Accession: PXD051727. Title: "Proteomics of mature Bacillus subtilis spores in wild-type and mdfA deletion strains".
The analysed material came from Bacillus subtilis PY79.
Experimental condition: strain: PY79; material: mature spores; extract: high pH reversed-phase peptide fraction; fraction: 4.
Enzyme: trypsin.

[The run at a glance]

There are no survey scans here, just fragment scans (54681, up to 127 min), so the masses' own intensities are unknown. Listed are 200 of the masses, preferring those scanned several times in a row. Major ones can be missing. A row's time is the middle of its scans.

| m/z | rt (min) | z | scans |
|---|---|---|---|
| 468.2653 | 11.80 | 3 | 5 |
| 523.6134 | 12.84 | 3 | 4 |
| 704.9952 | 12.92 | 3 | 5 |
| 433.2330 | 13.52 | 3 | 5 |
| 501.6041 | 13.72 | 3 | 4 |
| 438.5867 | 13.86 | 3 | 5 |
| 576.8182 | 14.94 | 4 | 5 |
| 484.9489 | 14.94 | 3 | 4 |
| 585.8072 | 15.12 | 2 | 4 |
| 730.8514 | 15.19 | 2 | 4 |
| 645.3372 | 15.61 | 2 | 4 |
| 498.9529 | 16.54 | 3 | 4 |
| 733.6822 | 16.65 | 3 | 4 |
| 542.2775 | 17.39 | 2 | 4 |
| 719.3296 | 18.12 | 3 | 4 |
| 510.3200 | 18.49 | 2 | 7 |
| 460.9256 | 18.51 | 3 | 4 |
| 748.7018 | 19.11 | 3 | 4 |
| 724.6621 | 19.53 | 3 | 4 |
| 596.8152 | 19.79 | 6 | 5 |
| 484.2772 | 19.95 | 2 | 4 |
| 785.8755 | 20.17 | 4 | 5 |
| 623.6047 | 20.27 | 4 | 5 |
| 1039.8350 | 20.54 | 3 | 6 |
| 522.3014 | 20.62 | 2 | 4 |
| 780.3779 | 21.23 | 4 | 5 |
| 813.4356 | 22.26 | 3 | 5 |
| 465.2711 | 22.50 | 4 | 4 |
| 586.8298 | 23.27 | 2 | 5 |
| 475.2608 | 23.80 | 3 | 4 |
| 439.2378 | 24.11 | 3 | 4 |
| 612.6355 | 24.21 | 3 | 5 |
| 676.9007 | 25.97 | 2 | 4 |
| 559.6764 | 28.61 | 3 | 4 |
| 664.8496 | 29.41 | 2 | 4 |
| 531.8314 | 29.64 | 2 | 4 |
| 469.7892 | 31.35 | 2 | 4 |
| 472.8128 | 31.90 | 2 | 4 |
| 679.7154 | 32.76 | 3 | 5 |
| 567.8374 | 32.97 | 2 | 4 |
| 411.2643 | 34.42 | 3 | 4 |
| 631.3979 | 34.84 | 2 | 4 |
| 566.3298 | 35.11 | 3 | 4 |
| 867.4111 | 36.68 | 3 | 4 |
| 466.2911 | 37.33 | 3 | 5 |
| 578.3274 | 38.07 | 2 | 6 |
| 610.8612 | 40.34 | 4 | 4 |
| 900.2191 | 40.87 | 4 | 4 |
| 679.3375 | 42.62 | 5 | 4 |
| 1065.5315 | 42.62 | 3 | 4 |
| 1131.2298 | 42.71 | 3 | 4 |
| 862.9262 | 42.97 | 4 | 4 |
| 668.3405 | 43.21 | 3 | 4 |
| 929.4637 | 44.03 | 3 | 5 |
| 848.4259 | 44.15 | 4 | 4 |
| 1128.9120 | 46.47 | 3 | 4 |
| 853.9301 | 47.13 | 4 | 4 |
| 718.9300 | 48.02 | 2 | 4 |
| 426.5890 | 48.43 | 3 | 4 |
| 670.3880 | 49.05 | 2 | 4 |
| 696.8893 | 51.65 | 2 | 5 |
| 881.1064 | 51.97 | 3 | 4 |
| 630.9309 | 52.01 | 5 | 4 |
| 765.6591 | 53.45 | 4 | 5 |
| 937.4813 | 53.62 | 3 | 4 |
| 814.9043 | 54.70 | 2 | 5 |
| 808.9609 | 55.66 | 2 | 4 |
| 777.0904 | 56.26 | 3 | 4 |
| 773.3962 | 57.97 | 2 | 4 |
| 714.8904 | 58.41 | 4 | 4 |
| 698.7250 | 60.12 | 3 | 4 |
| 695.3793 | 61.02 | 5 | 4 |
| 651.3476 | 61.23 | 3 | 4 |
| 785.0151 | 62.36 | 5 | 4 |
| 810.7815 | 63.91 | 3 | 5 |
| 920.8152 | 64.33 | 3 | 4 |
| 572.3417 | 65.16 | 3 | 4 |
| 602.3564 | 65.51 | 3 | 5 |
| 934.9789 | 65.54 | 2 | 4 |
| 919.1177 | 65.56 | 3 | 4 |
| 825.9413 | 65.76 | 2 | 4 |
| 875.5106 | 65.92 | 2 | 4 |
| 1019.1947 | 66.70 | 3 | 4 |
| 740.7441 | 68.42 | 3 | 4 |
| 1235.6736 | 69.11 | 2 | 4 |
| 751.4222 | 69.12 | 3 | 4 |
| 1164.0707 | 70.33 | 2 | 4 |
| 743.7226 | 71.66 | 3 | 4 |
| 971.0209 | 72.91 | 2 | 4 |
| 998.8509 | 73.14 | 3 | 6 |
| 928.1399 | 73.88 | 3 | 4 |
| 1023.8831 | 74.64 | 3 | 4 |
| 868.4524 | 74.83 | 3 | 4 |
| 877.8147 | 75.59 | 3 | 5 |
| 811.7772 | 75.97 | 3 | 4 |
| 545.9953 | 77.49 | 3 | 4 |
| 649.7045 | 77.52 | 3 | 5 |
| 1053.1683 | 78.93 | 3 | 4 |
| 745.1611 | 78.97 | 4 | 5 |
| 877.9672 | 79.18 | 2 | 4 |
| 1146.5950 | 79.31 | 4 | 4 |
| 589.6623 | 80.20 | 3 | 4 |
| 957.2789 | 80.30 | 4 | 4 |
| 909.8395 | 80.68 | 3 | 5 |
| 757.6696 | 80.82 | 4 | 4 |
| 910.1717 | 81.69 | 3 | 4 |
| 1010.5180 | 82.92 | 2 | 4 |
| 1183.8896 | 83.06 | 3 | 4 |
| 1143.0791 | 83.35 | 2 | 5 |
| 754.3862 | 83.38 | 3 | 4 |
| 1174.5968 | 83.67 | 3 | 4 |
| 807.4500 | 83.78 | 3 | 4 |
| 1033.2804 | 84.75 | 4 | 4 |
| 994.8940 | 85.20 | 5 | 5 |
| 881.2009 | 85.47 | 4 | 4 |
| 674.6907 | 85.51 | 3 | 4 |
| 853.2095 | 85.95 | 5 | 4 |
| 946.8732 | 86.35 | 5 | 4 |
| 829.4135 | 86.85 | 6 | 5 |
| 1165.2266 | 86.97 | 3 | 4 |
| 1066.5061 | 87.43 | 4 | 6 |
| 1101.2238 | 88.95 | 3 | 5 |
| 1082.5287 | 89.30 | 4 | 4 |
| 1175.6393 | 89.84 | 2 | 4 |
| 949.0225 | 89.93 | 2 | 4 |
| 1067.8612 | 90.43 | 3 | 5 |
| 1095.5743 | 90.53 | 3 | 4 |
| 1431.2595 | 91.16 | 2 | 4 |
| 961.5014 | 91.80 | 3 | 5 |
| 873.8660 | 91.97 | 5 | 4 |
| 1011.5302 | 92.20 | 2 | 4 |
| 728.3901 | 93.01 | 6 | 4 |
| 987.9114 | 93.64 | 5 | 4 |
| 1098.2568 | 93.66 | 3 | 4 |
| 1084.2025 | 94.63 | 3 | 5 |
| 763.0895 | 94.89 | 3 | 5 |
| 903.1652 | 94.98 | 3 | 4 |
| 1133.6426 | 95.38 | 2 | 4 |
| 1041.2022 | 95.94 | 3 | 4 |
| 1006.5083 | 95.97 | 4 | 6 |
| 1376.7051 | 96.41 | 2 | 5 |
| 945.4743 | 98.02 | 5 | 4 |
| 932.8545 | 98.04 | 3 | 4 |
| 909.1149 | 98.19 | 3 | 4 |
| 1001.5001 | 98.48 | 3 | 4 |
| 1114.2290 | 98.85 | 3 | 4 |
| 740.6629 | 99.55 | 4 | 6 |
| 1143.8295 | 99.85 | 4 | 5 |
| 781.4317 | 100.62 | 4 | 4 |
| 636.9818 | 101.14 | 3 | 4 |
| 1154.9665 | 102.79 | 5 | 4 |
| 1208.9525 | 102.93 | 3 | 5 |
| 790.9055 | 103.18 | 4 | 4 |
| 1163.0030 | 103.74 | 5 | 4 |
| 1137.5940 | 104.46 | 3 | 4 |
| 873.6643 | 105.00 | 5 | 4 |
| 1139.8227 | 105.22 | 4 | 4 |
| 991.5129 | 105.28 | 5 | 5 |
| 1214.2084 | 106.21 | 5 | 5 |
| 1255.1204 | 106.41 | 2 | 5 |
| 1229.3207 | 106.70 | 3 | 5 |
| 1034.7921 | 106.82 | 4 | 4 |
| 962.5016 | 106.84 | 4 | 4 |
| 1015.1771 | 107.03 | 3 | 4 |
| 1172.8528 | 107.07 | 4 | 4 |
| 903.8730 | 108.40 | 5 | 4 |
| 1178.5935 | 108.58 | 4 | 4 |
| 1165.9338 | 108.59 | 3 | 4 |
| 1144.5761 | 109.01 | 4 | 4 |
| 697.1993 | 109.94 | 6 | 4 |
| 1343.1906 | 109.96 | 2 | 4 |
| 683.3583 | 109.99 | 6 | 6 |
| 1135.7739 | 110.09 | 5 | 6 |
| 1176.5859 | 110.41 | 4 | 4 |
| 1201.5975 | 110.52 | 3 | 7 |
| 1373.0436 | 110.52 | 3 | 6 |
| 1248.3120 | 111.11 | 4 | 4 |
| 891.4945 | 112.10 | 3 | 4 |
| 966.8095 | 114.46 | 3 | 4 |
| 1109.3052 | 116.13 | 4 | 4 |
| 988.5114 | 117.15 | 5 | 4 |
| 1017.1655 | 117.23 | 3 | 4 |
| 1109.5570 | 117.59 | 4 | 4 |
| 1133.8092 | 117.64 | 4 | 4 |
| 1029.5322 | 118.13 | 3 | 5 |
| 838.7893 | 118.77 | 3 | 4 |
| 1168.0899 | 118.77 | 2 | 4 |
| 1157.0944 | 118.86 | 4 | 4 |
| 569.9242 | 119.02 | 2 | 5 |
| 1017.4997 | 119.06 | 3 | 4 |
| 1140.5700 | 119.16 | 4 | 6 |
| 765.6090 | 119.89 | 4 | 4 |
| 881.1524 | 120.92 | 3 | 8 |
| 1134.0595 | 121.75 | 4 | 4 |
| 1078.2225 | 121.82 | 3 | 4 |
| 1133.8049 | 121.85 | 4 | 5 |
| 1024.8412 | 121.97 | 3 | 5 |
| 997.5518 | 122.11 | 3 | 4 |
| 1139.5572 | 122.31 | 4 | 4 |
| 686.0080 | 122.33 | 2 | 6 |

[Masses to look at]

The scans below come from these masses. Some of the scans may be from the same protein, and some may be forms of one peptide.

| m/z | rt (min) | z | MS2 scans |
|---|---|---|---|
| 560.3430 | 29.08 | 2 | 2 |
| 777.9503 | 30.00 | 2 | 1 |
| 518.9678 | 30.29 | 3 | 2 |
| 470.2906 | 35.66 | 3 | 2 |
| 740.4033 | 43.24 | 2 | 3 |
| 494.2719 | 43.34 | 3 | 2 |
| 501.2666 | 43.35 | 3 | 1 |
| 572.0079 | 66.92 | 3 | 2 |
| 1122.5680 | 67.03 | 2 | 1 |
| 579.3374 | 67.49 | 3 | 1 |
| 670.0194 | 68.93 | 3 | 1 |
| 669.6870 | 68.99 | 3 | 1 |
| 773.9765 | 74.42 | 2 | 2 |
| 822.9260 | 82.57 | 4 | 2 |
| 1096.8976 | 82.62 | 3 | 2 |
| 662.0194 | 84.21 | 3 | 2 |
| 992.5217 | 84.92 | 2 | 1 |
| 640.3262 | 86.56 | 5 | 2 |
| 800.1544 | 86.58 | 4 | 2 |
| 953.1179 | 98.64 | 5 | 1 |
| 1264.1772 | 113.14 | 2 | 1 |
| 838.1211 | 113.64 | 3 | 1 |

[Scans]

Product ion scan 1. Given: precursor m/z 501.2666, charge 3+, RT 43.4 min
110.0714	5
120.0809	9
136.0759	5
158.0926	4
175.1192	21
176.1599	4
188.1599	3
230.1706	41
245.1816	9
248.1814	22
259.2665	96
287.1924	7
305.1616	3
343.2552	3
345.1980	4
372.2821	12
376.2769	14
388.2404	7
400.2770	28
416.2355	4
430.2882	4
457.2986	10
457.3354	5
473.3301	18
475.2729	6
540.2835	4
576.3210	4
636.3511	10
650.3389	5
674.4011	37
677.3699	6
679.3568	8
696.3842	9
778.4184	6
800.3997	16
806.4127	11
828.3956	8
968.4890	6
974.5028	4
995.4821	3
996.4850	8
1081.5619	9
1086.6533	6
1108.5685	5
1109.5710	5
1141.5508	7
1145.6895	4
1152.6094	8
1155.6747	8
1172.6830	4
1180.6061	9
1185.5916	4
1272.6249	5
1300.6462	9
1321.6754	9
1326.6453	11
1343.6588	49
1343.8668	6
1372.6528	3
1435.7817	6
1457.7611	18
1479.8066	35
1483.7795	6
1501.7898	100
Interpreted peaks:
175.1192	y1
674.4011	y6
1185.5916	y11
475.2729	b3
576.3210	b4
677.3699	b5
828.3956	b6
996.4850	b8
1109.5710	b9
1180.6061	b10
158.0926	y1-17
305.1616	y2-17
800.3997	a6
968.4890	a8
1152.6094	a10
1501.7898	p
120.0809	Imm-F
230.1706	whole tag
Ranked matches:
1. [TMT6plex]-SGTTTEPAIAFR + a sodium ion in place of a proton (+21.982 Da) (site open) (confidence 0.90)
From: Glucose-6-phosphate isomerase (pgi, P80860)

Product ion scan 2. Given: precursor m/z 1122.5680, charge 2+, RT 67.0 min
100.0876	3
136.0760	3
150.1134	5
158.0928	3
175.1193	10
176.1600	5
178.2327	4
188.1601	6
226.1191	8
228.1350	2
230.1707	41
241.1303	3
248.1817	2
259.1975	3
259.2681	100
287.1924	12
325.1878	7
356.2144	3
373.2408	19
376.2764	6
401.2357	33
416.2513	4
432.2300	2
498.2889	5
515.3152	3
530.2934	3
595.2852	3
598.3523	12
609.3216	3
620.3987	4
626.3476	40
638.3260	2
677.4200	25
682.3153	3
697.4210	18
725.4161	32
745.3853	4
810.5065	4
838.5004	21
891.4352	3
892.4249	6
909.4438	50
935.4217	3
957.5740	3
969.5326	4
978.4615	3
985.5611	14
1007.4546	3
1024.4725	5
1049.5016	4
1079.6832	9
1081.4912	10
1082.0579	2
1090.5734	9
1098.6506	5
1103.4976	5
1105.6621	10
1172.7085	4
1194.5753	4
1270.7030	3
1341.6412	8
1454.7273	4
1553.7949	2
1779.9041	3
Interpreted peaks:
175.1193	y1
287.1924	b1
401.2357	b2
498.2889	b3
626.3476	b4
725.4161	b5
838.5004	b6
985.5611	b7
1098.6506	b8
1270.7030	b10
158.0928	y1-17
595.2852	y5-64
682.3153	y6-64
909.4438	y8-64
1024.4725	y9-64
1081.4912	y10-64
1194.5753	y11-64
1341.6412	y12-64
1454.7273	y13-64
1553.7949	y14-64
609.3216	b4-17
259.1975	a1
373.2408	a2
598.3523	a4
697.4210	a5
810.5065	a6
957.5740	a7
325.1878	internal PQV
136.0760	Imm-Y
230.1707	whole tag
Ranked matches:
1. [TMT6plex]-GNPQVIFIGN[Deamidated]NISSSYM[Oxidation]R with an M+1 precursor (confidence 0.80)
2. [TMT6plex]-GNPQVIFIGN[Deamidated]N[Deamidated]ISSSYM[Oxidation]R (confidence 0.05)
3. another sequence or form (confidence 0.15)
A deamidated peptide is hard to tell from a heavier isotope of the unmodified one.
From: Glucose-6-phosphate isomerase (pgi, P80860)

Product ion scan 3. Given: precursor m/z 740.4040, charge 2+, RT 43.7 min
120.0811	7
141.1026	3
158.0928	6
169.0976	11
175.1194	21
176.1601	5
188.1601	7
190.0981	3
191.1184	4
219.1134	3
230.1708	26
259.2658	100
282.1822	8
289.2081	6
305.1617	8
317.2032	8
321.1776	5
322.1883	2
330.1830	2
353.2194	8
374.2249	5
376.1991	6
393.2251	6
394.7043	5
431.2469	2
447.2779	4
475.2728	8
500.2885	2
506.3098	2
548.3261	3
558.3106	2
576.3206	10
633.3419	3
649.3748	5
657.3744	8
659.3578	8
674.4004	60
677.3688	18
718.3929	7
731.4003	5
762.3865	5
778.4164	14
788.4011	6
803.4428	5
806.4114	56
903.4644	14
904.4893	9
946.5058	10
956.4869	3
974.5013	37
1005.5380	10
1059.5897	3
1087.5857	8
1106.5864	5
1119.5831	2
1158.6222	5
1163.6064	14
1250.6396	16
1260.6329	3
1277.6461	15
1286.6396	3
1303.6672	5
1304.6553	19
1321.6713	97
Compared with scan 1, the neutral mass is about 21.98 Da lighter. The peaks in common include that scan's b3, b4, b5, y1 and y6. Shifted by that mass: scan 1's b6 to 806.4114, b8 to 974.5013, b9 to 1087.5857, b10 to 1158.6222, y11 to 1163.6064.
Interpreted peaks:
175.1194	y1
322.1883	y2
393.2251	y3
506.3098	y4
674.4004	y6
803.4428	y7
904.4893	y8
1005.5380	y9
1106.5864	y10
1163.6064	y11
317.2032	b1
374.2249	b2
475.2728	b3
576.3206	b4
677.3688	b5
806.4114	b6
903.4644	b7
974.5013	b8
1087.5857	b9
1158.6222	b10
158.0928	y1-17
305.1617	y2-17
376.1991	y3-17
657.3744	y6-17
558.3106	b4-18
659.3578	b5-18
788.4011	b6-18
956.4869	b8-18
289.2081	a1
447.2779	a3
548.3261	a4
649.3748	a5
778.4164	a6
946.5058	a8
1059.5897	a9
731.4003	p-18^2
141.1026	internal PA-28
169.0976	internal PA
191.1184	internal AF-28
219.1134	internal AF
282.1822	internal PAI
353.2194	internal PAIA
500.2885	internal PAIAF
120.0811	Imm-F
230.1708	whole tag
Ranked matches:
1. [TMT6plex]-SGTTTEPAIAFR (confidence 0.99)
From: Glucose-6-phosphate isomerase (pgi, P80860)

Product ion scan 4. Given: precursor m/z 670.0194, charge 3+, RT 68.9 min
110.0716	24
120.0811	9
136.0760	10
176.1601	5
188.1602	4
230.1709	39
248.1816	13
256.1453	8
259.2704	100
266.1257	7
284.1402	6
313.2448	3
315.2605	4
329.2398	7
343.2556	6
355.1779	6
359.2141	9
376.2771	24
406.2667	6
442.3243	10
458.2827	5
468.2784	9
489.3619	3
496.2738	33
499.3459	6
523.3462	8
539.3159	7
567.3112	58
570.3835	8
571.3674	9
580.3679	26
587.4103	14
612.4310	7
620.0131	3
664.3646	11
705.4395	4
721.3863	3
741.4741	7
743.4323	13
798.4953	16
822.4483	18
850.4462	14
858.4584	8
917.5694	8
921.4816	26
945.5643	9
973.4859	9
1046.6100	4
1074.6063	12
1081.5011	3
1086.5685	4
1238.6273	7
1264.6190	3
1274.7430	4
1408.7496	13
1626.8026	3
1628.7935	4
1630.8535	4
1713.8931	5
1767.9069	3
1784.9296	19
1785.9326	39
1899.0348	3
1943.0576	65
Interpreted peaks:
376.2771	y1
523.3462	y2
580.3679	y3
743.4323	y4
858.4584	y5
973.4859	y6
1086.5685	y7
359.2141	b1
496.2738	b2
567.3112	b3
664.3646	b4
850.4462	b5
921.4816	b6
1264.6190	b9
468.2784	a2
539.3159	a3
822.4483	a5
355.1779	internal APW
110.0716	Imm-H
120.0811	Imm-F
136.0760	Imm-Y
230.1709	whole tag
Ranked matches:
1. [TMT6plex]-EHAPWALDDYGFK[TMT6plex] with an M+1 precursor (confidence 0.99)
From: 3-isopropylmalate dehydratase small subunit (leuD, P94568)

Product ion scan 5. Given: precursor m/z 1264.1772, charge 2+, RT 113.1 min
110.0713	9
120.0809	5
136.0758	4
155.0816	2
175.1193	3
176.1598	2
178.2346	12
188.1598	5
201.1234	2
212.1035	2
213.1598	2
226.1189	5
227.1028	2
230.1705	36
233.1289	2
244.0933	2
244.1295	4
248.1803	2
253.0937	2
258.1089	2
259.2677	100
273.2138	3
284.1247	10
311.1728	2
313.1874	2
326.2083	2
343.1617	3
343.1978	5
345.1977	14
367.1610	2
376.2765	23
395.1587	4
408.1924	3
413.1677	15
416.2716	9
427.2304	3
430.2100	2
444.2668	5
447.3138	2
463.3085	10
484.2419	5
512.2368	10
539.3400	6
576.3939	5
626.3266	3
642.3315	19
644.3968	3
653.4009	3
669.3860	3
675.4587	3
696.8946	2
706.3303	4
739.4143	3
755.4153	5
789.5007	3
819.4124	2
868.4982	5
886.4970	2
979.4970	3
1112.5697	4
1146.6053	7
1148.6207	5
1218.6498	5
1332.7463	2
Interpreted peaks:
376.2765	y1
463.3085	y2
576.3939	y3
675.4587	y4
789.5007	y5
345.1977	b1
444.2668	b2
706.3303	b4
819.4124	b5
642.3315	b4-64
755.4153	b5-64
868.4982	b6-64
1112.5697	b8-64
416.2716	a2
120.0809	Imm-F
230.1705	whole tag
Ranked matches:
1. [TMT6plex]-DVM[Oxidation]DLLEDVDFSINVISK[TMT6plex] with an M+1 precursor (confidence 0.99)
From: Glucose-6-phosphate isomerase (pgi, P80860)

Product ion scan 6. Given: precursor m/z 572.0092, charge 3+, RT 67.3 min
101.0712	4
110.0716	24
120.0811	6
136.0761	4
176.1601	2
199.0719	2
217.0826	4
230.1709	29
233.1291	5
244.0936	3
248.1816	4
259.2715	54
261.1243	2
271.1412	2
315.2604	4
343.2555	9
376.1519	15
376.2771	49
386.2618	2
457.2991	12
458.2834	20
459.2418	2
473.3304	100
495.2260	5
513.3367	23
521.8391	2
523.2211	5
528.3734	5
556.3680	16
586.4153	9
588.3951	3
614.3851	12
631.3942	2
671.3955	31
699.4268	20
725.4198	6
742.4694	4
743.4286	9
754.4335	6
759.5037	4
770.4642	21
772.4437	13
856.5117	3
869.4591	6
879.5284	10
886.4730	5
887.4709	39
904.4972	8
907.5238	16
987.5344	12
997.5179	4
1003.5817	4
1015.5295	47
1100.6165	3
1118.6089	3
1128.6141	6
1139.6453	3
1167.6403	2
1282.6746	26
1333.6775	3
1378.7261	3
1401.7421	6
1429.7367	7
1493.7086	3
Interpreted peaks:
376.2771	y1
473.3304	y2
586.4153	y3
343.2555	b1
457.2991	b2
556.3680	b3
671.3955	b4
772.4437	b5
887.4709	b6
1015.5295	b7
1128.6141	b8
754.4335	b5-18
869.4591	b6-18
997.5179	b7-18
315.2604	a1
528.3734	a3
987.5344	a7
1100.6165	a8
199.0719	internal DT-18
217.0826	internal DT
244.0936	internal DQ
101.0712	Imm-Q
230.1709	whole tag
Ranked matches:
1. [TMT6plex]-INVDTDQIIPK[TMT6plex] (confidence 0.99)
From: 3-isopropylmalate dehydratase small subunit (leuD, P94568)

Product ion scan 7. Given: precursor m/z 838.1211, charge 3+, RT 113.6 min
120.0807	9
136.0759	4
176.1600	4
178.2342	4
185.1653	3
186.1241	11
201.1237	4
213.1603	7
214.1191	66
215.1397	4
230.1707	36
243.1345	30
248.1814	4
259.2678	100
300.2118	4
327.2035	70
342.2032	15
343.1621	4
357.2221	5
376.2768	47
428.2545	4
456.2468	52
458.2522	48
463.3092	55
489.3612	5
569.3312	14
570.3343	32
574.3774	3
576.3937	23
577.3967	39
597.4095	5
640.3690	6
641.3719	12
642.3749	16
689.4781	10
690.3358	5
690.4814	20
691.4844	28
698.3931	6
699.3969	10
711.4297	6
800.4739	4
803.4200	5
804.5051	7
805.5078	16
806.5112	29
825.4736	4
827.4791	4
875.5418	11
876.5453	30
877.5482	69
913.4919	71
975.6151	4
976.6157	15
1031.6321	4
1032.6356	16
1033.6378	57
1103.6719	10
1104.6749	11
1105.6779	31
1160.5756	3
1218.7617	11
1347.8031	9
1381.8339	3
Interpreted peaks:
376.2768	y1
463.3092	y2
576.3937	y3
690.3358	b4
803.4200	b5
1160.5756	b8
120.0807	Imm-F
230.1707	whole tag
577.3967	y3+i
Ranked matches:
1. [TMT6plex]-DVMDLLEDVDFSINVISK[TMT6plex] with an M+2 precursor (confidence 0.50)
2. another sequence or form (confidence 0.50)
From: Glucose-6-phosphate isomerase (pgi, P80860), if the peptide is right

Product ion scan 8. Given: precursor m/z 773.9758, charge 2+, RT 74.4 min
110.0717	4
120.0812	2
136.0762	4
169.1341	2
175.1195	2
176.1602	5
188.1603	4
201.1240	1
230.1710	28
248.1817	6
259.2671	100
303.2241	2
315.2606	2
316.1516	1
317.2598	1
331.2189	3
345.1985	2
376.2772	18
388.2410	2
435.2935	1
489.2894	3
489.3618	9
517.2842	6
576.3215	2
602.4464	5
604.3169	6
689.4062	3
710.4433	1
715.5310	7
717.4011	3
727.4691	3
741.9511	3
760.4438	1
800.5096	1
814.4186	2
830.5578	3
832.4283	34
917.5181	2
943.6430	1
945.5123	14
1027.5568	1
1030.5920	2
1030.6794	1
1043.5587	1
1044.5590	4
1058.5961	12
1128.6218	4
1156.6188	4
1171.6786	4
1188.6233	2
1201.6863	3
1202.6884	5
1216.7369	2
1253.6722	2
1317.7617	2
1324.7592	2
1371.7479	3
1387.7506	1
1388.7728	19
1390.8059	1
Interpreted peaks:
376.2772	y1
489.3618	y2
602.4464	y3
715.5310	y4
830.5578	y5
943.6430	y6
1030.6794	y7
1216.7369	y9
331.2189	b1
388.2410	b2
517.2842	b3
604.3169	b4
717.4011	b5
832.4283	b6
945.5123	b7
1058.5961	b8
1171.6786	b9
814.4186	b6-18
303.2241	a1
489.2894	a3
576.3215	a4
689.4062	a5
917.5181	a7
316.1516	internal SLD
230.1710	whole tag
Ranked matches:
1. [TMT6plex]-TGESLDLLIK[TMT6plex] (confidence 0.99)
From: SpoIVB peptidase (spoIVB, P17896)

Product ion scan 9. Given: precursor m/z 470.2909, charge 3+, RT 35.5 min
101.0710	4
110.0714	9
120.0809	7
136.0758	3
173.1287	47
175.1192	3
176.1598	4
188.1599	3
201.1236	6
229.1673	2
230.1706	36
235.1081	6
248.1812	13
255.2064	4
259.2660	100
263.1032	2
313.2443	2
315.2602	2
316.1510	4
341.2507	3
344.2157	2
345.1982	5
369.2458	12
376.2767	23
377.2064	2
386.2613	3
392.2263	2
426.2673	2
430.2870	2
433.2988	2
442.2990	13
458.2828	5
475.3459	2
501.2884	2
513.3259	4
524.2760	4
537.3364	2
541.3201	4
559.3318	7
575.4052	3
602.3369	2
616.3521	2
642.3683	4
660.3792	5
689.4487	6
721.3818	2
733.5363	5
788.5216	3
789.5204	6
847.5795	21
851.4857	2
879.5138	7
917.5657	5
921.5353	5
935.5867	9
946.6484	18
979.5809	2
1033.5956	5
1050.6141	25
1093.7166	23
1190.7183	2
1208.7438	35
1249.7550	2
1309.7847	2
Interpreted peaks:
376.2767	y1
733.5363	y2
847.5795	y3
946.6484	y4
1093.7166	y5
1208.7438	y6
201.1236	b2
316.1510	b3
1033.5956	b7
173.1287	a2
120.0809	Imm-F
230.1706	whole tag
Ranked matches:
1. TVDFVNK[TMT6plex]K[TMT6plex] (confidence 0.99)
From: Glucose-6-phosphate isomerase (pgi, P80860)

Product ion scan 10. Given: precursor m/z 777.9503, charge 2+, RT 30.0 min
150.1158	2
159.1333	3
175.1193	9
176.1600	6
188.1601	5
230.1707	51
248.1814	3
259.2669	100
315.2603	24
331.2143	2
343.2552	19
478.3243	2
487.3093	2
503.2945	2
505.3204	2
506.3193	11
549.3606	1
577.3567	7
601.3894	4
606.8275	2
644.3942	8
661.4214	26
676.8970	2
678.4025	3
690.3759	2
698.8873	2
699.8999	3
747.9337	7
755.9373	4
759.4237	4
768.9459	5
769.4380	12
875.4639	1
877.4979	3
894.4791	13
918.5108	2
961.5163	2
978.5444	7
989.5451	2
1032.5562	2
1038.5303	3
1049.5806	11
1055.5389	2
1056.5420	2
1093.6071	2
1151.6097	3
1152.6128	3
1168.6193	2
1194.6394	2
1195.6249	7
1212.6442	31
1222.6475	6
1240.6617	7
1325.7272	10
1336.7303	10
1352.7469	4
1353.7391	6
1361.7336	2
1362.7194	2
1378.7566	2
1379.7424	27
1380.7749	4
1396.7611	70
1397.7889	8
Interpreted peaks:
175.1193	y1
661.4214	y3
877.4979	y5
978.5444	y6
1049.5806	y7
1212.6442	y8
606.8275	y8^2
343.2552	b1
506.3193	b2
577.3567	b3
678.4025	b4
894.4791	b6
1380.7749	b8
644.3942	y3-17
759.4237	y4-17
961.5163	y6-17
1032.5562	y7-17
1194.6394	y8-18
1195.6249	y8-17
315.2603	a1
478.3243	a2
549.3606	a3
768.9459	p-18^2
769.4380	p-17^2
230.1707	whole tag
Ranked matches:
1. [TMT6plex]-IYATTDK[TMT6plex]ER (confidence 0.99)
From: Glucose-6-phosphate isomerase (pgi, P80860)

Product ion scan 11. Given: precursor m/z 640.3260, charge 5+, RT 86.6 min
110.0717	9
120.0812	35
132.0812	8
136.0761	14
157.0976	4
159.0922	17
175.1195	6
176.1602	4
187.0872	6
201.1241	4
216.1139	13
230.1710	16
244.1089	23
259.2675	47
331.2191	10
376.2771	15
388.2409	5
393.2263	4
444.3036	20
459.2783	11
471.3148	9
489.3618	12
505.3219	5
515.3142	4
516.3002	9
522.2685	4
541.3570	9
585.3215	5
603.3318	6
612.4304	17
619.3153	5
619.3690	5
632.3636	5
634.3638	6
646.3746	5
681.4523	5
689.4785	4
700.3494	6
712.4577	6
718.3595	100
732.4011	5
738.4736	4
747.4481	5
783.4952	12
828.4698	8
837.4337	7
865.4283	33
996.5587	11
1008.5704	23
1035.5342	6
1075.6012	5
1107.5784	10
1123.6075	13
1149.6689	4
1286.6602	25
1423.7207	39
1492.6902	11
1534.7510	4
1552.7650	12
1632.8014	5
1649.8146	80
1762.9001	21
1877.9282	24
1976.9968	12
Interpreted peaks:
175.1195	y1
393.2263	y3
522.2685	y4
1008.5704	y6
1123.6075	y7
1286.6602	y8
1423.7207	y9
1552.7650	y10
1649.8146	y11
1762.9001	y12
1877.9282	y13
1976.9968	y14
331.2191	b1
388.2409	b2
459.2783	b3
516.3002	b4
603.3318	b5
718.3595	b6
865.4283	b7
1035.5342	b9
1534.7510	y10-18
1632.8014	y11-17
585.3215	b5-18
700.3494	b6-18
837.4337	a7
216.1139	internal GW-28
244.1089	internal GW
110.0717	Imm-H
120.0812	Imm-F
136.0761	Imm-Y
159.0922	Imm-W
230.1710	whole tag
Ranked matches:
1. [TMT6plex]-TGAGSDFLGWVDLPEHYDK[TMT6plex]EEFAR (confidence 0.99)
From: Glucose-6-phosphate isomerase (pgi, P80860)
Looks chimeric with: [TMT6plex]-GIALAGAYEVLEEK[TMT6plex] [z=3] - y1 376.2771, b3 471.3148, y2 505.3219, y3 634.3638, b6 712.4577, y4 747.4481, b7 783.4952, b9 1075.6012

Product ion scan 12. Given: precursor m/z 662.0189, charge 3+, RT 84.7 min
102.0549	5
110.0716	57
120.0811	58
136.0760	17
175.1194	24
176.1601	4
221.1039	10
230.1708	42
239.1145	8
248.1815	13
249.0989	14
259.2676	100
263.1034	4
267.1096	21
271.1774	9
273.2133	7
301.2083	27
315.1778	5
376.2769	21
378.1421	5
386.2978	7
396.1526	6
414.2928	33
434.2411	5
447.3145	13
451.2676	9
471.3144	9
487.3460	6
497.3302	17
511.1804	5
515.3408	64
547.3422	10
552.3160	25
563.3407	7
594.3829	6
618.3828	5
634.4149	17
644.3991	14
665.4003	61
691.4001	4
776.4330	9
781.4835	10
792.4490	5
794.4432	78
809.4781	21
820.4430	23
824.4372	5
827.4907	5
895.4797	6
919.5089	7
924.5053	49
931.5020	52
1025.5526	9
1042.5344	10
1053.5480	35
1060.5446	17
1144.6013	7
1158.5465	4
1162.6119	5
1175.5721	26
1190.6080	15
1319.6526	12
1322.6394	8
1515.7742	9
Interpreted peaks:
175.1194	y1
451.2676	y3
552.3160	y4
665.4003	y5
794.4432	y6
931.5020	y7
1060.5446	y8
1175.5721	y9
1322.6394	y10
301.2083	b1
414.2928	b2
515.3408	b3
809.4781	b5
924.5053	b6
1053.5480	b7
1190.6080	b8
1319.6526	b9
271.1774	y2-17
434.2411	y3-17
776.4330	y6-18
1042.5344	y8-18
1158.5465	y9-17
497.3302	b3-18
644.3991	b4-18
1515.7742	b11-18
273.2133	a1
386.2978	a2
487.3460	a3
781.4835	a5
1025.5526	a7
1162.6119	a8
239.1145	internal EH-28
249.0989	internal EH-18
263.1034	internal FN[Deamidated]
267.1096	internal EH
378.1421	internal EHE-18
396.1526	internal EHE
511.1804	internal N[Deamidated]EHE
102.0549	Imm-E
110.0716	Imm-H
120.0811	Imm-F
136.0760	Imm-Y
230.1708	whole tag
Ranked matches:
1. [TMT6plex]-ALTFFN[Deamidated]EHELTYLR (confidence 0.99)
From: Glucose-6-phosphate isomerase (pgi, P80860)

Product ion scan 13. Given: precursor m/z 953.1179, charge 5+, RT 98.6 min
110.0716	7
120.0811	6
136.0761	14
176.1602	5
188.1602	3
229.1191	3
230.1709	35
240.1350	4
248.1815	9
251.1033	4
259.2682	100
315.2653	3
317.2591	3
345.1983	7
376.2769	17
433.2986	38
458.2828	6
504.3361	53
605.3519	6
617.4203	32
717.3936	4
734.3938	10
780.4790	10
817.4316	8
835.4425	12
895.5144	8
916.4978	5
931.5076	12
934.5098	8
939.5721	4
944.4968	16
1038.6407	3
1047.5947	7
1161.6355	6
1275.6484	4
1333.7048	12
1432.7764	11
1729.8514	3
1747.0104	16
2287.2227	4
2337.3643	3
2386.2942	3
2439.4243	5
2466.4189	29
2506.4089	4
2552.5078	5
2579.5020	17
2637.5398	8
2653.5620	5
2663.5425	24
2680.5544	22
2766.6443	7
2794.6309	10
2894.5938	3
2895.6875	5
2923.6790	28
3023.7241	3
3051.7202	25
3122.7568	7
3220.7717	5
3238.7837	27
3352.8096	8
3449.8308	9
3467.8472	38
Interpreted peaks:
376.2769	y1
433.2986	y2
504.3361	y3
617.4203	y4
780.4790	y5
895.5144	y6
345.1983	b1
458.2828	b2
605.3519	b3
734.3938	b4
835.4425	b5
934.5098	b6
1047.5947	b7
1161.6355	b8
1747.0104	b11
2794.6309	b18
2923.6790	b19
3238.7837	b22
3352.8096	b23
3467.8472	b24
817.4316	b5-18
916.4978	b6-18
2663.5425	b17-18
3220.7717	b22-18
3449.8308	b24-18
2766.6443	a18
2895.6875	a19
229.1191	internal VE
110.0716	Imm-H
120.0811	Imm-F
136.0761	Imm-Y
230.1709	whole tag
Ranked matches:
1. [TMT6plex]-DLFETVLNVEK[TMT6plex]PK[TMT6plex]HELTIEEADNDLDGLN[Deamidated]YLAGK[TMT6plex] with an M+1 precursor (confidence 0.60)
2. [TMT6plex]-DLFETVLNVEK[TMT6plex]PK[TMT6plex]HELTIEEADN[Deamidated]DLDGLN[Deamidated]YLAGK[TMT6plex] (confidence 0.20)
3. another sequence or form (confidence 0.20)
A deamidated peptide is hard to tell from a heavier isotope of the unmodified one.
From: Glucose-6-phosphate isomerase (pgi, P80860)

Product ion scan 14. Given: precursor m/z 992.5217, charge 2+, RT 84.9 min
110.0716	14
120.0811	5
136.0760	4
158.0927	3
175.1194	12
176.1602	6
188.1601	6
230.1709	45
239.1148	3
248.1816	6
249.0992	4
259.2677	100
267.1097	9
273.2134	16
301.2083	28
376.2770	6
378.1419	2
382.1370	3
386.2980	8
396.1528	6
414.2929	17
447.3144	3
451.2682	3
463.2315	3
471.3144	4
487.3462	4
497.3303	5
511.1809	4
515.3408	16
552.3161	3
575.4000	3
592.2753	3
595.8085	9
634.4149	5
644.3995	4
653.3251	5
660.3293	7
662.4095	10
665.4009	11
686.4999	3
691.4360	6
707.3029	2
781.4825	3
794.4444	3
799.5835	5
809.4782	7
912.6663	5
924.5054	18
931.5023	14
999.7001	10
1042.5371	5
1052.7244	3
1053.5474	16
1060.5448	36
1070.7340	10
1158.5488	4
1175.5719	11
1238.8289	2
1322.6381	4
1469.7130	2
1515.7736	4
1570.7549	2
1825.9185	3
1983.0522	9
The same neutral mass as scan 12, in a different charge state and at about the same time. The peaks in common include scan 12's y3, y4, y5, y6, y7, y8, y9 and y10.
Interpreted peaks:
175.1194	y1
451.2682	y3
552.3161	y4
665.4009	y5
794.4444	y6
931.5023	y7
1060.5448	y8
1175.5719	y9
1322.6381	y10
1469.7130	y11
1570.7549	y12
301.2083	b1
414.2929	b2
515.3408	b3
662.4095	b4
809.4782	b5
924.5054	b6
1053.5474	b7
595.8085	b8^2
660.3293	b9^2
158.0927	y1-17
1042.5371	y8-18
1158.5488	y9-17
497.3303	b3-18
644.3995	b4-18
1515.7736	b11-18
273.2134	a1
386.2980	a2
487.3462	a3
634.4149	a4
781.4825	a5
239.1148	internal EH-28
249.0992	internal EH-18
267.1097	internal EH
378.1419	internal EHE-18
382.1370	internal N[Deamidated]EH
396.1528	internal EHE
511.1809	internal N[Deamidated]EHE
110.0716	Imm-H
120.0811	Imm-F
136.0760	Imm-Y
230.1709	whole tag
Ranked matches:
1. [TMT6plex]-ALTFFN[Deamidated]EHELTYLR (confidence 0.99)
From: Glucose-6-phosphate isomerase (pgi, P80860)

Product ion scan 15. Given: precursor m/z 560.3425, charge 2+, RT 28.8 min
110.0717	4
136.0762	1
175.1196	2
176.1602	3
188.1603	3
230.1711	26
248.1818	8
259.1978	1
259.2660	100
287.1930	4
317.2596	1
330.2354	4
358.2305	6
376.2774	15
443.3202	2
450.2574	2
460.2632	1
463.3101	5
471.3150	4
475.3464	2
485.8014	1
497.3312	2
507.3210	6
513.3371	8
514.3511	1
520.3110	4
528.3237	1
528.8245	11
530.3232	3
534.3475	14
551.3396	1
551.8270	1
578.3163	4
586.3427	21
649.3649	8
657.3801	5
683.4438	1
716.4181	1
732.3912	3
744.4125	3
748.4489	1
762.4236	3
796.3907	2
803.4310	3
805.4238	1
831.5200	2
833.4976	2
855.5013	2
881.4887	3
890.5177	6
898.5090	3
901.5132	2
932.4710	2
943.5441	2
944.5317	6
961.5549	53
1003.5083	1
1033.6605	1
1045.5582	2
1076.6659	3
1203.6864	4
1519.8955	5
Interpreted peaks:
376.2774	y1
463.3101	y2
534.3475	y3
833.4976	y6
287.1930	b1
358.2305	b2
471.3150	b3
586.3427	b4
657.3801	b5
744.4125	b6
259.1978	a1
330.2354	a2
443.3202	a3
716.4181	a6
551.3396	p-18^2
551.8270	p-17^2
230.1711	whole tag
Ranked matches:
1. [TMT6plex]-GALDASK[TMT6plex] (confidence 0.99)
From: Glucose-6-phosphate isomerase (pgi, P80860)

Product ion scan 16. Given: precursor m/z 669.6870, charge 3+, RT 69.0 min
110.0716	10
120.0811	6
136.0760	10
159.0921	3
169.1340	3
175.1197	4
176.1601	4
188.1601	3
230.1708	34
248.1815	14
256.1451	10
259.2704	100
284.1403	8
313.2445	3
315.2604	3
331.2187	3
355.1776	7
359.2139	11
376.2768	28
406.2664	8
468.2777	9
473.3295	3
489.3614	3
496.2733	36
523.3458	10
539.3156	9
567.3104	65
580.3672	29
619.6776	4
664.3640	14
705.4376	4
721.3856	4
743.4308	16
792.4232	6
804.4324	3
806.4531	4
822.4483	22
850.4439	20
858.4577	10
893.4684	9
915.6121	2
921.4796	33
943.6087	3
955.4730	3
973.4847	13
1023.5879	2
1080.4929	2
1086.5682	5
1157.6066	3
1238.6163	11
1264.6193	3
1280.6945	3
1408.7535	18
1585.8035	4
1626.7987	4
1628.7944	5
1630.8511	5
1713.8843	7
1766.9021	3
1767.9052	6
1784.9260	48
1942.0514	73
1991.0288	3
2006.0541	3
Interpreted peaks:
376.2768	y1
523.3458	y2
580.3672	y3
743.4308	y4
858.4577	y5
973.4847	y6
1086.5682	y7
1157.6066	y8
359.2139	b1
496.2733	b2
567.3104	b3
664.3640	b4
850.4439	b5
921.4796	b6
1264.6193	b9
955.4730	y6-18
331.2187	a1
468.2777	a2
539.3156	a3
822.4483	a5
256.1451	internal PW-28
284.1403	internal PW
355.1776	internal APW
110.0716	Imm-H
120.0811	Imm-F
136.0760	Imm-Y
159.0921	Imm-W
230.1708	whole tag
Ranked matches:
1. [TMT6plex]-EHAPWALDDYGFK[TMT6plex] (confidence 0.99)
From: 3-isopropylmalate dehydratase small subunit (leuD, P94568)

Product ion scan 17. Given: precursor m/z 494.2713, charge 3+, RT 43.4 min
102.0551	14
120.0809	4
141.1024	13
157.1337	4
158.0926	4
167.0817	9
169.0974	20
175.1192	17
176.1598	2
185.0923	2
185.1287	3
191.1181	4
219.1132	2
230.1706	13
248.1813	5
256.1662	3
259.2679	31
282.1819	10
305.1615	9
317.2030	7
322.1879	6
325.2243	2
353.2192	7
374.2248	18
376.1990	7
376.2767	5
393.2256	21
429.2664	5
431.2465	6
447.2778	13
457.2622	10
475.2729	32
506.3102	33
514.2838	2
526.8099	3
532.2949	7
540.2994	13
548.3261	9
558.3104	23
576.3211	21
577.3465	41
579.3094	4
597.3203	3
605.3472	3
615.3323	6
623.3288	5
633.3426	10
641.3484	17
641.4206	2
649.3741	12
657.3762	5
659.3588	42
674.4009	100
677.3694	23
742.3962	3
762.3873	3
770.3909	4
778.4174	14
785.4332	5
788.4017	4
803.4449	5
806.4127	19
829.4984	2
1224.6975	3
Interpreted peaks:
175.1192	y1
322.1879	y2
393.2256	y3
506.3102	y4
577.3465	y5
674.4009	y6
803.4449	y7
317.2030	b1
374.2248	b2
475.2729	b3
576.3211	b4
677.3694	b5
806.4127	b6
158.0926	y1-17
305.1615	y2-17
376.1990	y3-17
657.3762	y6-17
785.4332	y7-18
457.2622	b3-18
558.3104	b4-18
659.3588	b5-18
788.4017	b6-18
447.2778	a3
548.3261	a4
649.3741	a5
778.4174	a6
141.1024	internal PA-28
157.1337	internal AI-28
169.0974	internal PA
185.1287	internal AI
191.1181	internal AF-28
219.1132	internal AF
256.1662	internal AIA
282.1819	internal PAI
353.2192	internal PAIA
102.0551	Imm-E
120.0809	Imm-F
230.1706	whole tag
Ranked matches:
1. [TMT6plex]-SGTTTEPAIAFR with an M+1 precursor (confidence 0.99)
From: Glucose-6-phosphate isomerase (pgi, P80860)

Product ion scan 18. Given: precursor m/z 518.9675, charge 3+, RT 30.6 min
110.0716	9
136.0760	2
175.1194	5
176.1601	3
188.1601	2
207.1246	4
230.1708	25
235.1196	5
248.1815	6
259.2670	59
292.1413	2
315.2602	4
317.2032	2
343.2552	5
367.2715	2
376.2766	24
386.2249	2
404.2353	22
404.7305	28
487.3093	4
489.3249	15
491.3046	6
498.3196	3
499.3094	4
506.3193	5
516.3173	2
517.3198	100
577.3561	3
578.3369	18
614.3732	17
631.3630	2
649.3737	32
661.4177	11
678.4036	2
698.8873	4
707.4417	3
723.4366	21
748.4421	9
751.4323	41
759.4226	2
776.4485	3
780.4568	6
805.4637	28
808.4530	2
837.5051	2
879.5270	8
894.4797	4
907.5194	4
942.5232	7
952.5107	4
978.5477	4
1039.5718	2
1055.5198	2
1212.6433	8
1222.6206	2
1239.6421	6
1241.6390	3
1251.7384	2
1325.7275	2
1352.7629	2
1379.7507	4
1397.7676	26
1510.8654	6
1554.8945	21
Same neutral mass as scan 10, at another charge. Recurring here: scan 10's b2, b3, b4, b6, y1, y3, y6 and y8.
Interpreted peaks:
175.1194	y1
661.4177	y3
776.4485	y4
978.5477	y6
1212.6433	y8
343.2552	b1
506.3193	b2
577.3561	b3
678.4036	b4
894.4797	b6
1251.7384	b7
759.4226	y4-17
315.2602	a1
1554.8945	p
136.0760	Imm-Y
230.1708	whole tag
Ranked matches:
1. [TMT6plex]-IYATTDK[TMT6plex]ER (confidence 0.90)
From: Glucose-6-phosphate isomerase (pgi, P80860)

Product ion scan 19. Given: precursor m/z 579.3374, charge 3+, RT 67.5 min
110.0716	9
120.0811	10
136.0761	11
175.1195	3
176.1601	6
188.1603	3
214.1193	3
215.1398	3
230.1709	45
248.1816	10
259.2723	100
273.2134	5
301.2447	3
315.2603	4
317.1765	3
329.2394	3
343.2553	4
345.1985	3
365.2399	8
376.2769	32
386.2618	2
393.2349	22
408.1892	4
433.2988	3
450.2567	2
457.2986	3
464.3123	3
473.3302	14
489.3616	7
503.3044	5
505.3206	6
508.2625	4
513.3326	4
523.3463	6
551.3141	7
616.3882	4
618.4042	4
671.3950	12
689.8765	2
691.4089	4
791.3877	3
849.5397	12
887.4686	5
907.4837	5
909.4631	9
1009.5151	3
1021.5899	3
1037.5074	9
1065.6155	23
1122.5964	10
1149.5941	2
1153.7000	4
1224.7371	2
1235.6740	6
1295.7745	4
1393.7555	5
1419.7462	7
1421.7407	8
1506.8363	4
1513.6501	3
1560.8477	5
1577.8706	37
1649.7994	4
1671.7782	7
Interpreted peaks: none made
Ranked matches: not identified

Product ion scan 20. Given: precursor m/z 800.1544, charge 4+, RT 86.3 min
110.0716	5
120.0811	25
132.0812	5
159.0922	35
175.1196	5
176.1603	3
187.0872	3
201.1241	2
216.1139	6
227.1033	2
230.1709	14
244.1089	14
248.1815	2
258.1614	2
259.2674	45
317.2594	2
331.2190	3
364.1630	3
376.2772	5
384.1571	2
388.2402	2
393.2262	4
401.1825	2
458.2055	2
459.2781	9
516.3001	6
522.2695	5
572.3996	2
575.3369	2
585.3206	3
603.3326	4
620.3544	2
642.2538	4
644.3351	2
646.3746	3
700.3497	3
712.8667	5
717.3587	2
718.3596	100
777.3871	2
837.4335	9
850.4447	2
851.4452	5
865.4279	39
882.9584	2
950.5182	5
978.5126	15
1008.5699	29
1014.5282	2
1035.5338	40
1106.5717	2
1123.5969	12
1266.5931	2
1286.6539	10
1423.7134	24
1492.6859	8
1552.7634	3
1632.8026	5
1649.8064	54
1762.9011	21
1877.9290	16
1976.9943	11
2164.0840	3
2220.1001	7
Same neutral mass as scan 11, in a different charge state and at about the same time. The peaks in common include that scan's y7, y8, y9, y10, y11, y12, y13 and y14.
Interpreted peaks:
175.1196	y1
393.2262	y3
522.2695	y4
1008.5699	y6
1123.5969	y7
1286.6539	y8
1423.7134	y9
1552.7634	y10
1649.8064	y11
1762.9011	y12
1877.9290	y13
1976.9943	y14
2220.1001	y16
331.2190	b1
388.2402	b2
459.2781	b3
516.3001	b4
603.3326	b5
718.3596	b6
865.4279	b7
978.5126	b8
1035.5338	b9
1106.5717	y7-17
1632.8026	y11-17
585.3206	b5-18
700.3497	b6-18
575.3369	a5
837.4335	a7
950.5182	a8
216.1139	internal GW-28
227.1033	internal PE
244.1089	internal GW
364.1630	internal PEH
401.1825	internal WVD
458.2055	internal GWVD
642.2538	internal PEHYD
110.0716	Imm-H
120.0811	Imm-F
159.0922	Imm-W
230.1709	whole tag
Ranked matches:
1. [TMT6plex]-TGAGSDFLGWVDLPEHYDK[TMT6plex]EEFAR (confidence 0.99)
From: Glucose-6-phosphate isomerase (pgi, P80860)

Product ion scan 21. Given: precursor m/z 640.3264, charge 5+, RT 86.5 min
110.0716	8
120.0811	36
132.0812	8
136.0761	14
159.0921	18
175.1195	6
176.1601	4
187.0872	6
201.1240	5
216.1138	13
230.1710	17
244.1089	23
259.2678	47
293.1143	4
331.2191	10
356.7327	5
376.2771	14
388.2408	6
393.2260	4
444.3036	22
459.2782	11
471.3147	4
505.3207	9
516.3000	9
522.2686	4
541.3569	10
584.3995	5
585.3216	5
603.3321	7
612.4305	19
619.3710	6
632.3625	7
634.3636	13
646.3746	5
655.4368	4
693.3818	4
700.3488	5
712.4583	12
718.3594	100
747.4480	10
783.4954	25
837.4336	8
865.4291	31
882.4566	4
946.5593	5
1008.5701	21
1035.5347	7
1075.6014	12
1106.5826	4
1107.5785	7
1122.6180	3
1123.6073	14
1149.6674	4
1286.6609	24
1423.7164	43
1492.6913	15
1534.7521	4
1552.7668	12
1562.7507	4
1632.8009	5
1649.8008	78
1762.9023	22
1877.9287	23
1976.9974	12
The same precursor as scan 11 and at about the same time. Shared peaks include that scan's y6, y7, y8, y9, y10, y12, y13 and y14.
Interpreted peaks:
175.1195	y1
393.2260	y3
522.2686	y4
1008.5701	y6
1123.6073	y7
1286.6609	y8
1423.7164	y9
1552.7668	y10
1762.9023	y12
1877.9287	y13
1976.9974	y14
331.2191	b1
388.2408	b2
459.2782	b3
516.3000	b4
603.3321	b5
718.3594	b6
865.4291	b7
1035.5347	b9
1534.7521	y10-18
1632.8009	y11-17
585.3216	b5-18
700.3488	b6-18
837.4336	a7
216.1138	internal GW-28
244.1089	internal GW
110.0716	Imm-H
120.0811	Imm-F
136.0761	Imm-Y
159.0921	Imm-W
230.1710	whole tag
Ranked matches:
1. [TMT6plex]-TGAGSDFLGWVDLPEHYDK[TMT6plex]EEFAR (confidence 0.99)
From: Glucose-6-phosphate isomerase (pgi, P80860)
Looks chimeric with: [TMT6plex]-GIALAGAYEVLEEK[TMT6plex] [z=3] - y1 376.2771, b3 471.3147, y2 505.3207, b4 584.3995, y3 634.3636, b5 655.4368, b6 712.4583, y4 747.4480, b7 783.4954, b8 946.5593, b9 1075.6014

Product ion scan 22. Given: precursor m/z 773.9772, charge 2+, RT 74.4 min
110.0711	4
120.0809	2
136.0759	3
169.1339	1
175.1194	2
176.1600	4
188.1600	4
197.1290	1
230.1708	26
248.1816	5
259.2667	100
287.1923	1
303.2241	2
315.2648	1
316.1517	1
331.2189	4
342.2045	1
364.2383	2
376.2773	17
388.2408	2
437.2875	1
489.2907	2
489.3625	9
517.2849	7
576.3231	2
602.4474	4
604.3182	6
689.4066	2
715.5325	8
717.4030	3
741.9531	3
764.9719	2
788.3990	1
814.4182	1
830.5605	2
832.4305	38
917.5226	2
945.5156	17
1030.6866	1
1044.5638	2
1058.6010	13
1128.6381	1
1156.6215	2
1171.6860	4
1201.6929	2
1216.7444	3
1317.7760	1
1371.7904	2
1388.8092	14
The same precursor as scan 8 and at about the same time. Shared peaks include scan 8's b9, y1, y2, y3, y4, y5, y7 and y9.
Interpreted peaks:
376.2773	y1
489.3625	y2
602.4474	y3
715.5325	y4
830.5605	y5
1030.6866	y7
1216.7444	y9
331.2189	b1
388.2408	b2
517.2849	b3
604.3182	b4
717.4030	b5
832.4305	b6
945.5156	b7
1058.6010	b8
1171.6860	b9
814.4182	b6-18
303.2241	a1
489.2907	a3
576.3231	a4
689.4066	a5
917.5226	a7
764.9719	p-18^2
316.1517	internal SLD
342.2045	internal LDL
230.1708	whole tag
Ranked matches:
1. [TMT6plex]-TGESLDLLIK[TMT6plex] (confidence 0.99)
From: SpoIVB peptidase (spoIVB, P17896)

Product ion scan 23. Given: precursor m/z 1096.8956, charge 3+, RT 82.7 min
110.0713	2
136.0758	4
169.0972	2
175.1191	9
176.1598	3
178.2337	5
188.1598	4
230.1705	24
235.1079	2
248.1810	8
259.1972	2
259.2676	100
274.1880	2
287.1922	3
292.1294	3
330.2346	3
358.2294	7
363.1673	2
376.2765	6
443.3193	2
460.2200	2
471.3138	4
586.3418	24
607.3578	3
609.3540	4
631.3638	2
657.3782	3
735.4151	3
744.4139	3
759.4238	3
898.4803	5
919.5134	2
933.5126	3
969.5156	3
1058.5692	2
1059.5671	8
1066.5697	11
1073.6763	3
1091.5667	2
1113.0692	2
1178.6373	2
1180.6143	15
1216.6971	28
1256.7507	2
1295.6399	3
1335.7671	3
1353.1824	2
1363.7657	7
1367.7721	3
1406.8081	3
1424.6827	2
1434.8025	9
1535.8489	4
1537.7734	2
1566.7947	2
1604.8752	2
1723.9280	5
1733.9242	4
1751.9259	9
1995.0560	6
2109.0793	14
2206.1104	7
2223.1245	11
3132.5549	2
Compared with scan 15, this peptide measures about 2168.99 Da heavier. Shared peaks include that scan's b1, b2, b3, b4, b5 and b6.
Interpreted peaks:
175.1191	y1
274.1880	y2
607.3578	y5
735.4151	y6
898.4803	y7
969.5156	y8
1066.5697	y9
1180.6143	y10
1295.6399	y11
1424.6827	y12
1537.7734	y13
287.1922	b1
358.2294	b2
471.3138	b3
586.3418	b4
657.3782	b5
744.4139	b6
1216.6971	b8
1363.7657	b9
1434.8025	b10
1535.8489	b11
1751.9259	b13
2109.0793	b16
2223.1245	b17
759.4238	b11-18^2
1604.8752	b12-18
1733.9242	b13-18
2206.1104	b17-17
259.1972	a1
330.2346	a2
443.3193	a3
1335.7671	a9
1406.8081	a10
1723.9280	a13
169.0972	internal PA
235.1079	internal AY
292.1294	internal YQ
363.1673	internal AYQ
460.2200	internal PAYQ
631.3638	internal DASK[TMT6plex]
136.0758	Imm-Y
230.1705	whole tag
Ranked matches:
1. [TMT6plex]-GALDASK[TMT6plex]DFATSELEDNPAYQYAVVR (confidence 0.99)
From: Glucose-6-phosphate isomerase (pgi, P80860)

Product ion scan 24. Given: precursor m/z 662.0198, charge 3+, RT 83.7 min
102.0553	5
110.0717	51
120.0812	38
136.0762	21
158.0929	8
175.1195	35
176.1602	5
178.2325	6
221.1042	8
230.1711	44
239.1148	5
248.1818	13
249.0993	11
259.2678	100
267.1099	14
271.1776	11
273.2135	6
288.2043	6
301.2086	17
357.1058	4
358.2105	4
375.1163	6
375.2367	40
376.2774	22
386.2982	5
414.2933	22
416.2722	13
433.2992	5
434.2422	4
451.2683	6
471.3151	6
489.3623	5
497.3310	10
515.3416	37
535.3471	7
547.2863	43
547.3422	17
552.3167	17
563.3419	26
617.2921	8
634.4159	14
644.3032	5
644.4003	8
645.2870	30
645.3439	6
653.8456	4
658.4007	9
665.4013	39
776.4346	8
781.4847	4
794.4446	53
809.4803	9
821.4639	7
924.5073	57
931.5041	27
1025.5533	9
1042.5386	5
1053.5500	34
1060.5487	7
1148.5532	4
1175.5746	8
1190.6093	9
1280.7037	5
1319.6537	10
Same precursor as scan 12. Shared peaks include scan 12's y1, y3, y4, y5, y6, y7, y8 and y9.
Interpreted peaks:
175.1195	y1
288.2043	y2
451.2683	y3
552.3167	y4
665.4013	y5
794.4446	y6
931.5041	y7
1060.5487	y8
1175.5746	y9
301.2086	b1
414.2933	b2
515.3416	b3
809.4803	b5
924.5073	b6
1053.5500	b7
1190.6093	b8
1319.6537	b9
158.0929	y1-17
271.1776	y2-17
434.2422	y3-17
776.4346	y6-18
1042.5386	y8-18
497.3310	b3-18
644.4003	b4-18
273.2135	a1
386.2982	a2
781.4847	a5
1025.5533	a7
239.1148	internal EH-28
249.0993	internal EH-18
267.1099	internal EH
102.0553	Imm-E
110.0717	Imm-H
120.0812	Imm-F
136.0762	Imm-Y
230.1711	whole tag
Ranked matches:
1. [TMT6plex]-ALTFFN[Deamidated]EHELTYLR (confidence 0.99)
From: Glucose-6-phosphate isomerase (pgi, P80860)

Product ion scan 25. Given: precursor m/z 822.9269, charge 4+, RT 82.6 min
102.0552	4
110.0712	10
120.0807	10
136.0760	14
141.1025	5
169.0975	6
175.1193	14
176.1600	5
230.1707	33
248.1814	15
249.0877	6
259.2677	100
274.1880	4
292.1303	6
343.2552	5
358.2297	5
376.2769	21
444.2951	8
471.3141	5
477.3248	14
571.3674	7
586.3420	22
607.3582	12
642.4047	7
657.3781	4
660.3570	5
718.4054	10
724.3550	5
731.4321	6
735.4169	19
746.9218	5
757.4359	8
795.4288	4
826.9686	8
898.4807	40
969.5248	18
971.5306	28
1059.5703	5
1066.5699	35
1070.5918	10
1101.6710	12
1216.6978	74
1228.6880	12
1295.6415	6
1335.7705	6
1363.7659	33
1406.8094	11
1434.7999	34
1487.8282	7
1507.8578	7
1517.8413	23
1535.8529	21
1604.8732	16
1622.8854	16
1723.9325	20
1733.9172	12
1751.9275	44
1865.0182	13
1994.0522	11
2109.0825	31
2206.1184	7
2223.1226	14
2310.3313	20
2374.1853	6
The same neutral mass as scan 23, in a different charge state and at about the same time. The peaks in common include that scan's y1, y2, y5, y6, y7, y8, y9 and y11.
Interpreted peaks:
175.1193	y1
274.1880	y2
444.2951	y4
607.3582	y5
735.4169	y6
898.4807	y7
969.5248	y8
1066.5699	y9
1295.6415	y11
358.2297	b2
471.3141	b3
586.3420	b4
657.3781	b5
1101.6710	b7
1216.6978	b8
1363.7659	b9
1434.7999	b10
1535.8529	b11
1622.8854	b12
1751.9275	b13
1865.0182	b14
1994.0522	b15
2109.0825	b16
2223.1226	b17
1517.8413	b11-18
1604.8732	b12-18
1733.9172	b13-18
2374.1853	b19-17
1335.7705	a9
1406.8094	a10
1507.8578	a11
1723.9325	a13
141.1025	internal PA-28
169.0975	internal PA
292.1303	internal YQ
102.0552	Imm-E
120.0807	Imm-F
136.0760	Imm-Y
230.1707	whole tag
Ranked matches:
1. [TMT6plex]-GALDASK[TMT6plex]DFATSELEDNPAYQYAVVR (confidence 0.99)
From: Glucose-6-phosphate isomerase (pgi, P80860)

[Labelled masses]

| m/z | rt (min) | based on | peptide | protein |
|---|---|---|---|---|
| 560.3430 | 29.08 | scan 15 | [TMT6plex]-GALDASK[TMT6plex] | pgi |
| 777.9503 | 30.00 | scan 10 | [TMT6plex]-IYATTDK[TMT6plex]ER | pgi |
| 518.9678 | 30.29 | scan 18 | [TMT6plex]-IYATTDK[TMT6plex]ER | pgi |
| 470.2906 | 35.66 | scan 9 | TVDFVNK[TMT6plex]K[TMT6plex] | pgi |
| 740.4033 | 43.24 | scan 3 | [TMT6plex]-SGTTTEPAIAFR | pgi |
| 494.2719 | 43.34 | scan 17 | [TMT6plex]-SGTTTEPAIAFR with an M+1 precursor | pgi |
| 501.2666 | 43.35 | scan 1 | [TMT6plex]-SGTTTEPAIAFR, carrying a sodium ion in place of a proton (+21.982 Da) at an undetermined site | pgi |
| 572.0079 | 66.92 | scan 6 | [TMT6plex]-INVDTDQIIPK[TMT6plex] | leuD |
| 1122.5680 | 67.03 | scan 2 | [TMT6plex]-GNPQVIFIGN[Deamidated]NISSSYM[Oxidation]R with an M+1 precursor (uncertain) | pgi |
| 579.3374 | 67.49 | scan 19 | unknown | - |
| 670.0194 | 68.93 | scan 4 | [TMT6plex]-EHAPWALDDYGFK[TMT6plex] with an M+1 precursor | leuD |
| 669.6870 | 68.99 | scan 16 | [TMT6plex]-EHAPWALDDYGFK[TMT6plex] | leuD |
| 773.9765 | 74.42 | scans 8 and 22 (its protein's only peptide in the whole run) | [TMT6plex]-TGESLDLLIK[TMT6plex] | spoIVB (rests on one peptide) |
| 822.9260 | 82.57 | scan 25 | [TMT6plex]-GALDASK[TMT6plex]DFATSELEDNPAYQYAVVR | pgi |
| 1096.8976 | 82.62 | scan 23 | [TMT6plex]-GALDASK[TMT6plex]DFATSELEDNPAYQYAVVR | pgi |
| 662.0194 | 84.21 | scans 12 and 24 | [TMT6plex]-ALTFFN[Deamidated]EHELTYLR | pgi |
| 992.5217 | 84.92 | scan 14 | [TMT6plex]-ALTFFN[Deamidated]EHELTYLR | pgi |
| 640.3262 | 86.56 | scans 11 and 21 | [TMT6plex]-TGAGSDFLGWVDLPEHYDK[TMT6plex]EEFAR | pgi |
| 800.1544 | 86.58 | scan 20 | [TMT6plex]-TGAGSDFLGWVDLPEHYDK[TMT6plex]EEFAR | pgi |
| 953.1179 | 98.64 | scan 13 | [TMT6plex]-DLFETVLNVEK[TMT6plex]PK[TMT6plex]HELTIEEADNDLDGLN[Deamidated]YLAGK[TMT6plex] with an M+1 precursor (uncertain) | pgi |
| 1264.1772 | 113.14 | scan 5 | [TMT6plex]-DVM[Oxidation]DLLEDVDFSINVISK[TMT6plex] with an M+1 precursor | pgi |
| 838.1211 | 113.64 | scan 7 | [TMT6plex]-DVMDLLEDVDFSINVISK[TMT6plex] with an M+2 precursor (uncertain) | pgi, if the peptide is right |

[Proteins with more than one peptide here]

- Scans 1, 2, 3, 5, 9, 10, 11, 12, 13, 14, 15, 17, 18, 20, 21, 23, 24 and 25: 10 peptides of Glucose-6-phosphate isomerase (pgi, P80860). These scans cover residues 11-24, 38-61, 109-156, 175-183, 232-257 and 323-364 of its 450 residues. Scan 7 may belong here too.
- Scans 4, 6 and 16: 2 peptides of 3-isopropylmalate dehydratase small subunit (leuD, P94568). These scans cover residues 17-27 and 84-96 of its 199 residues.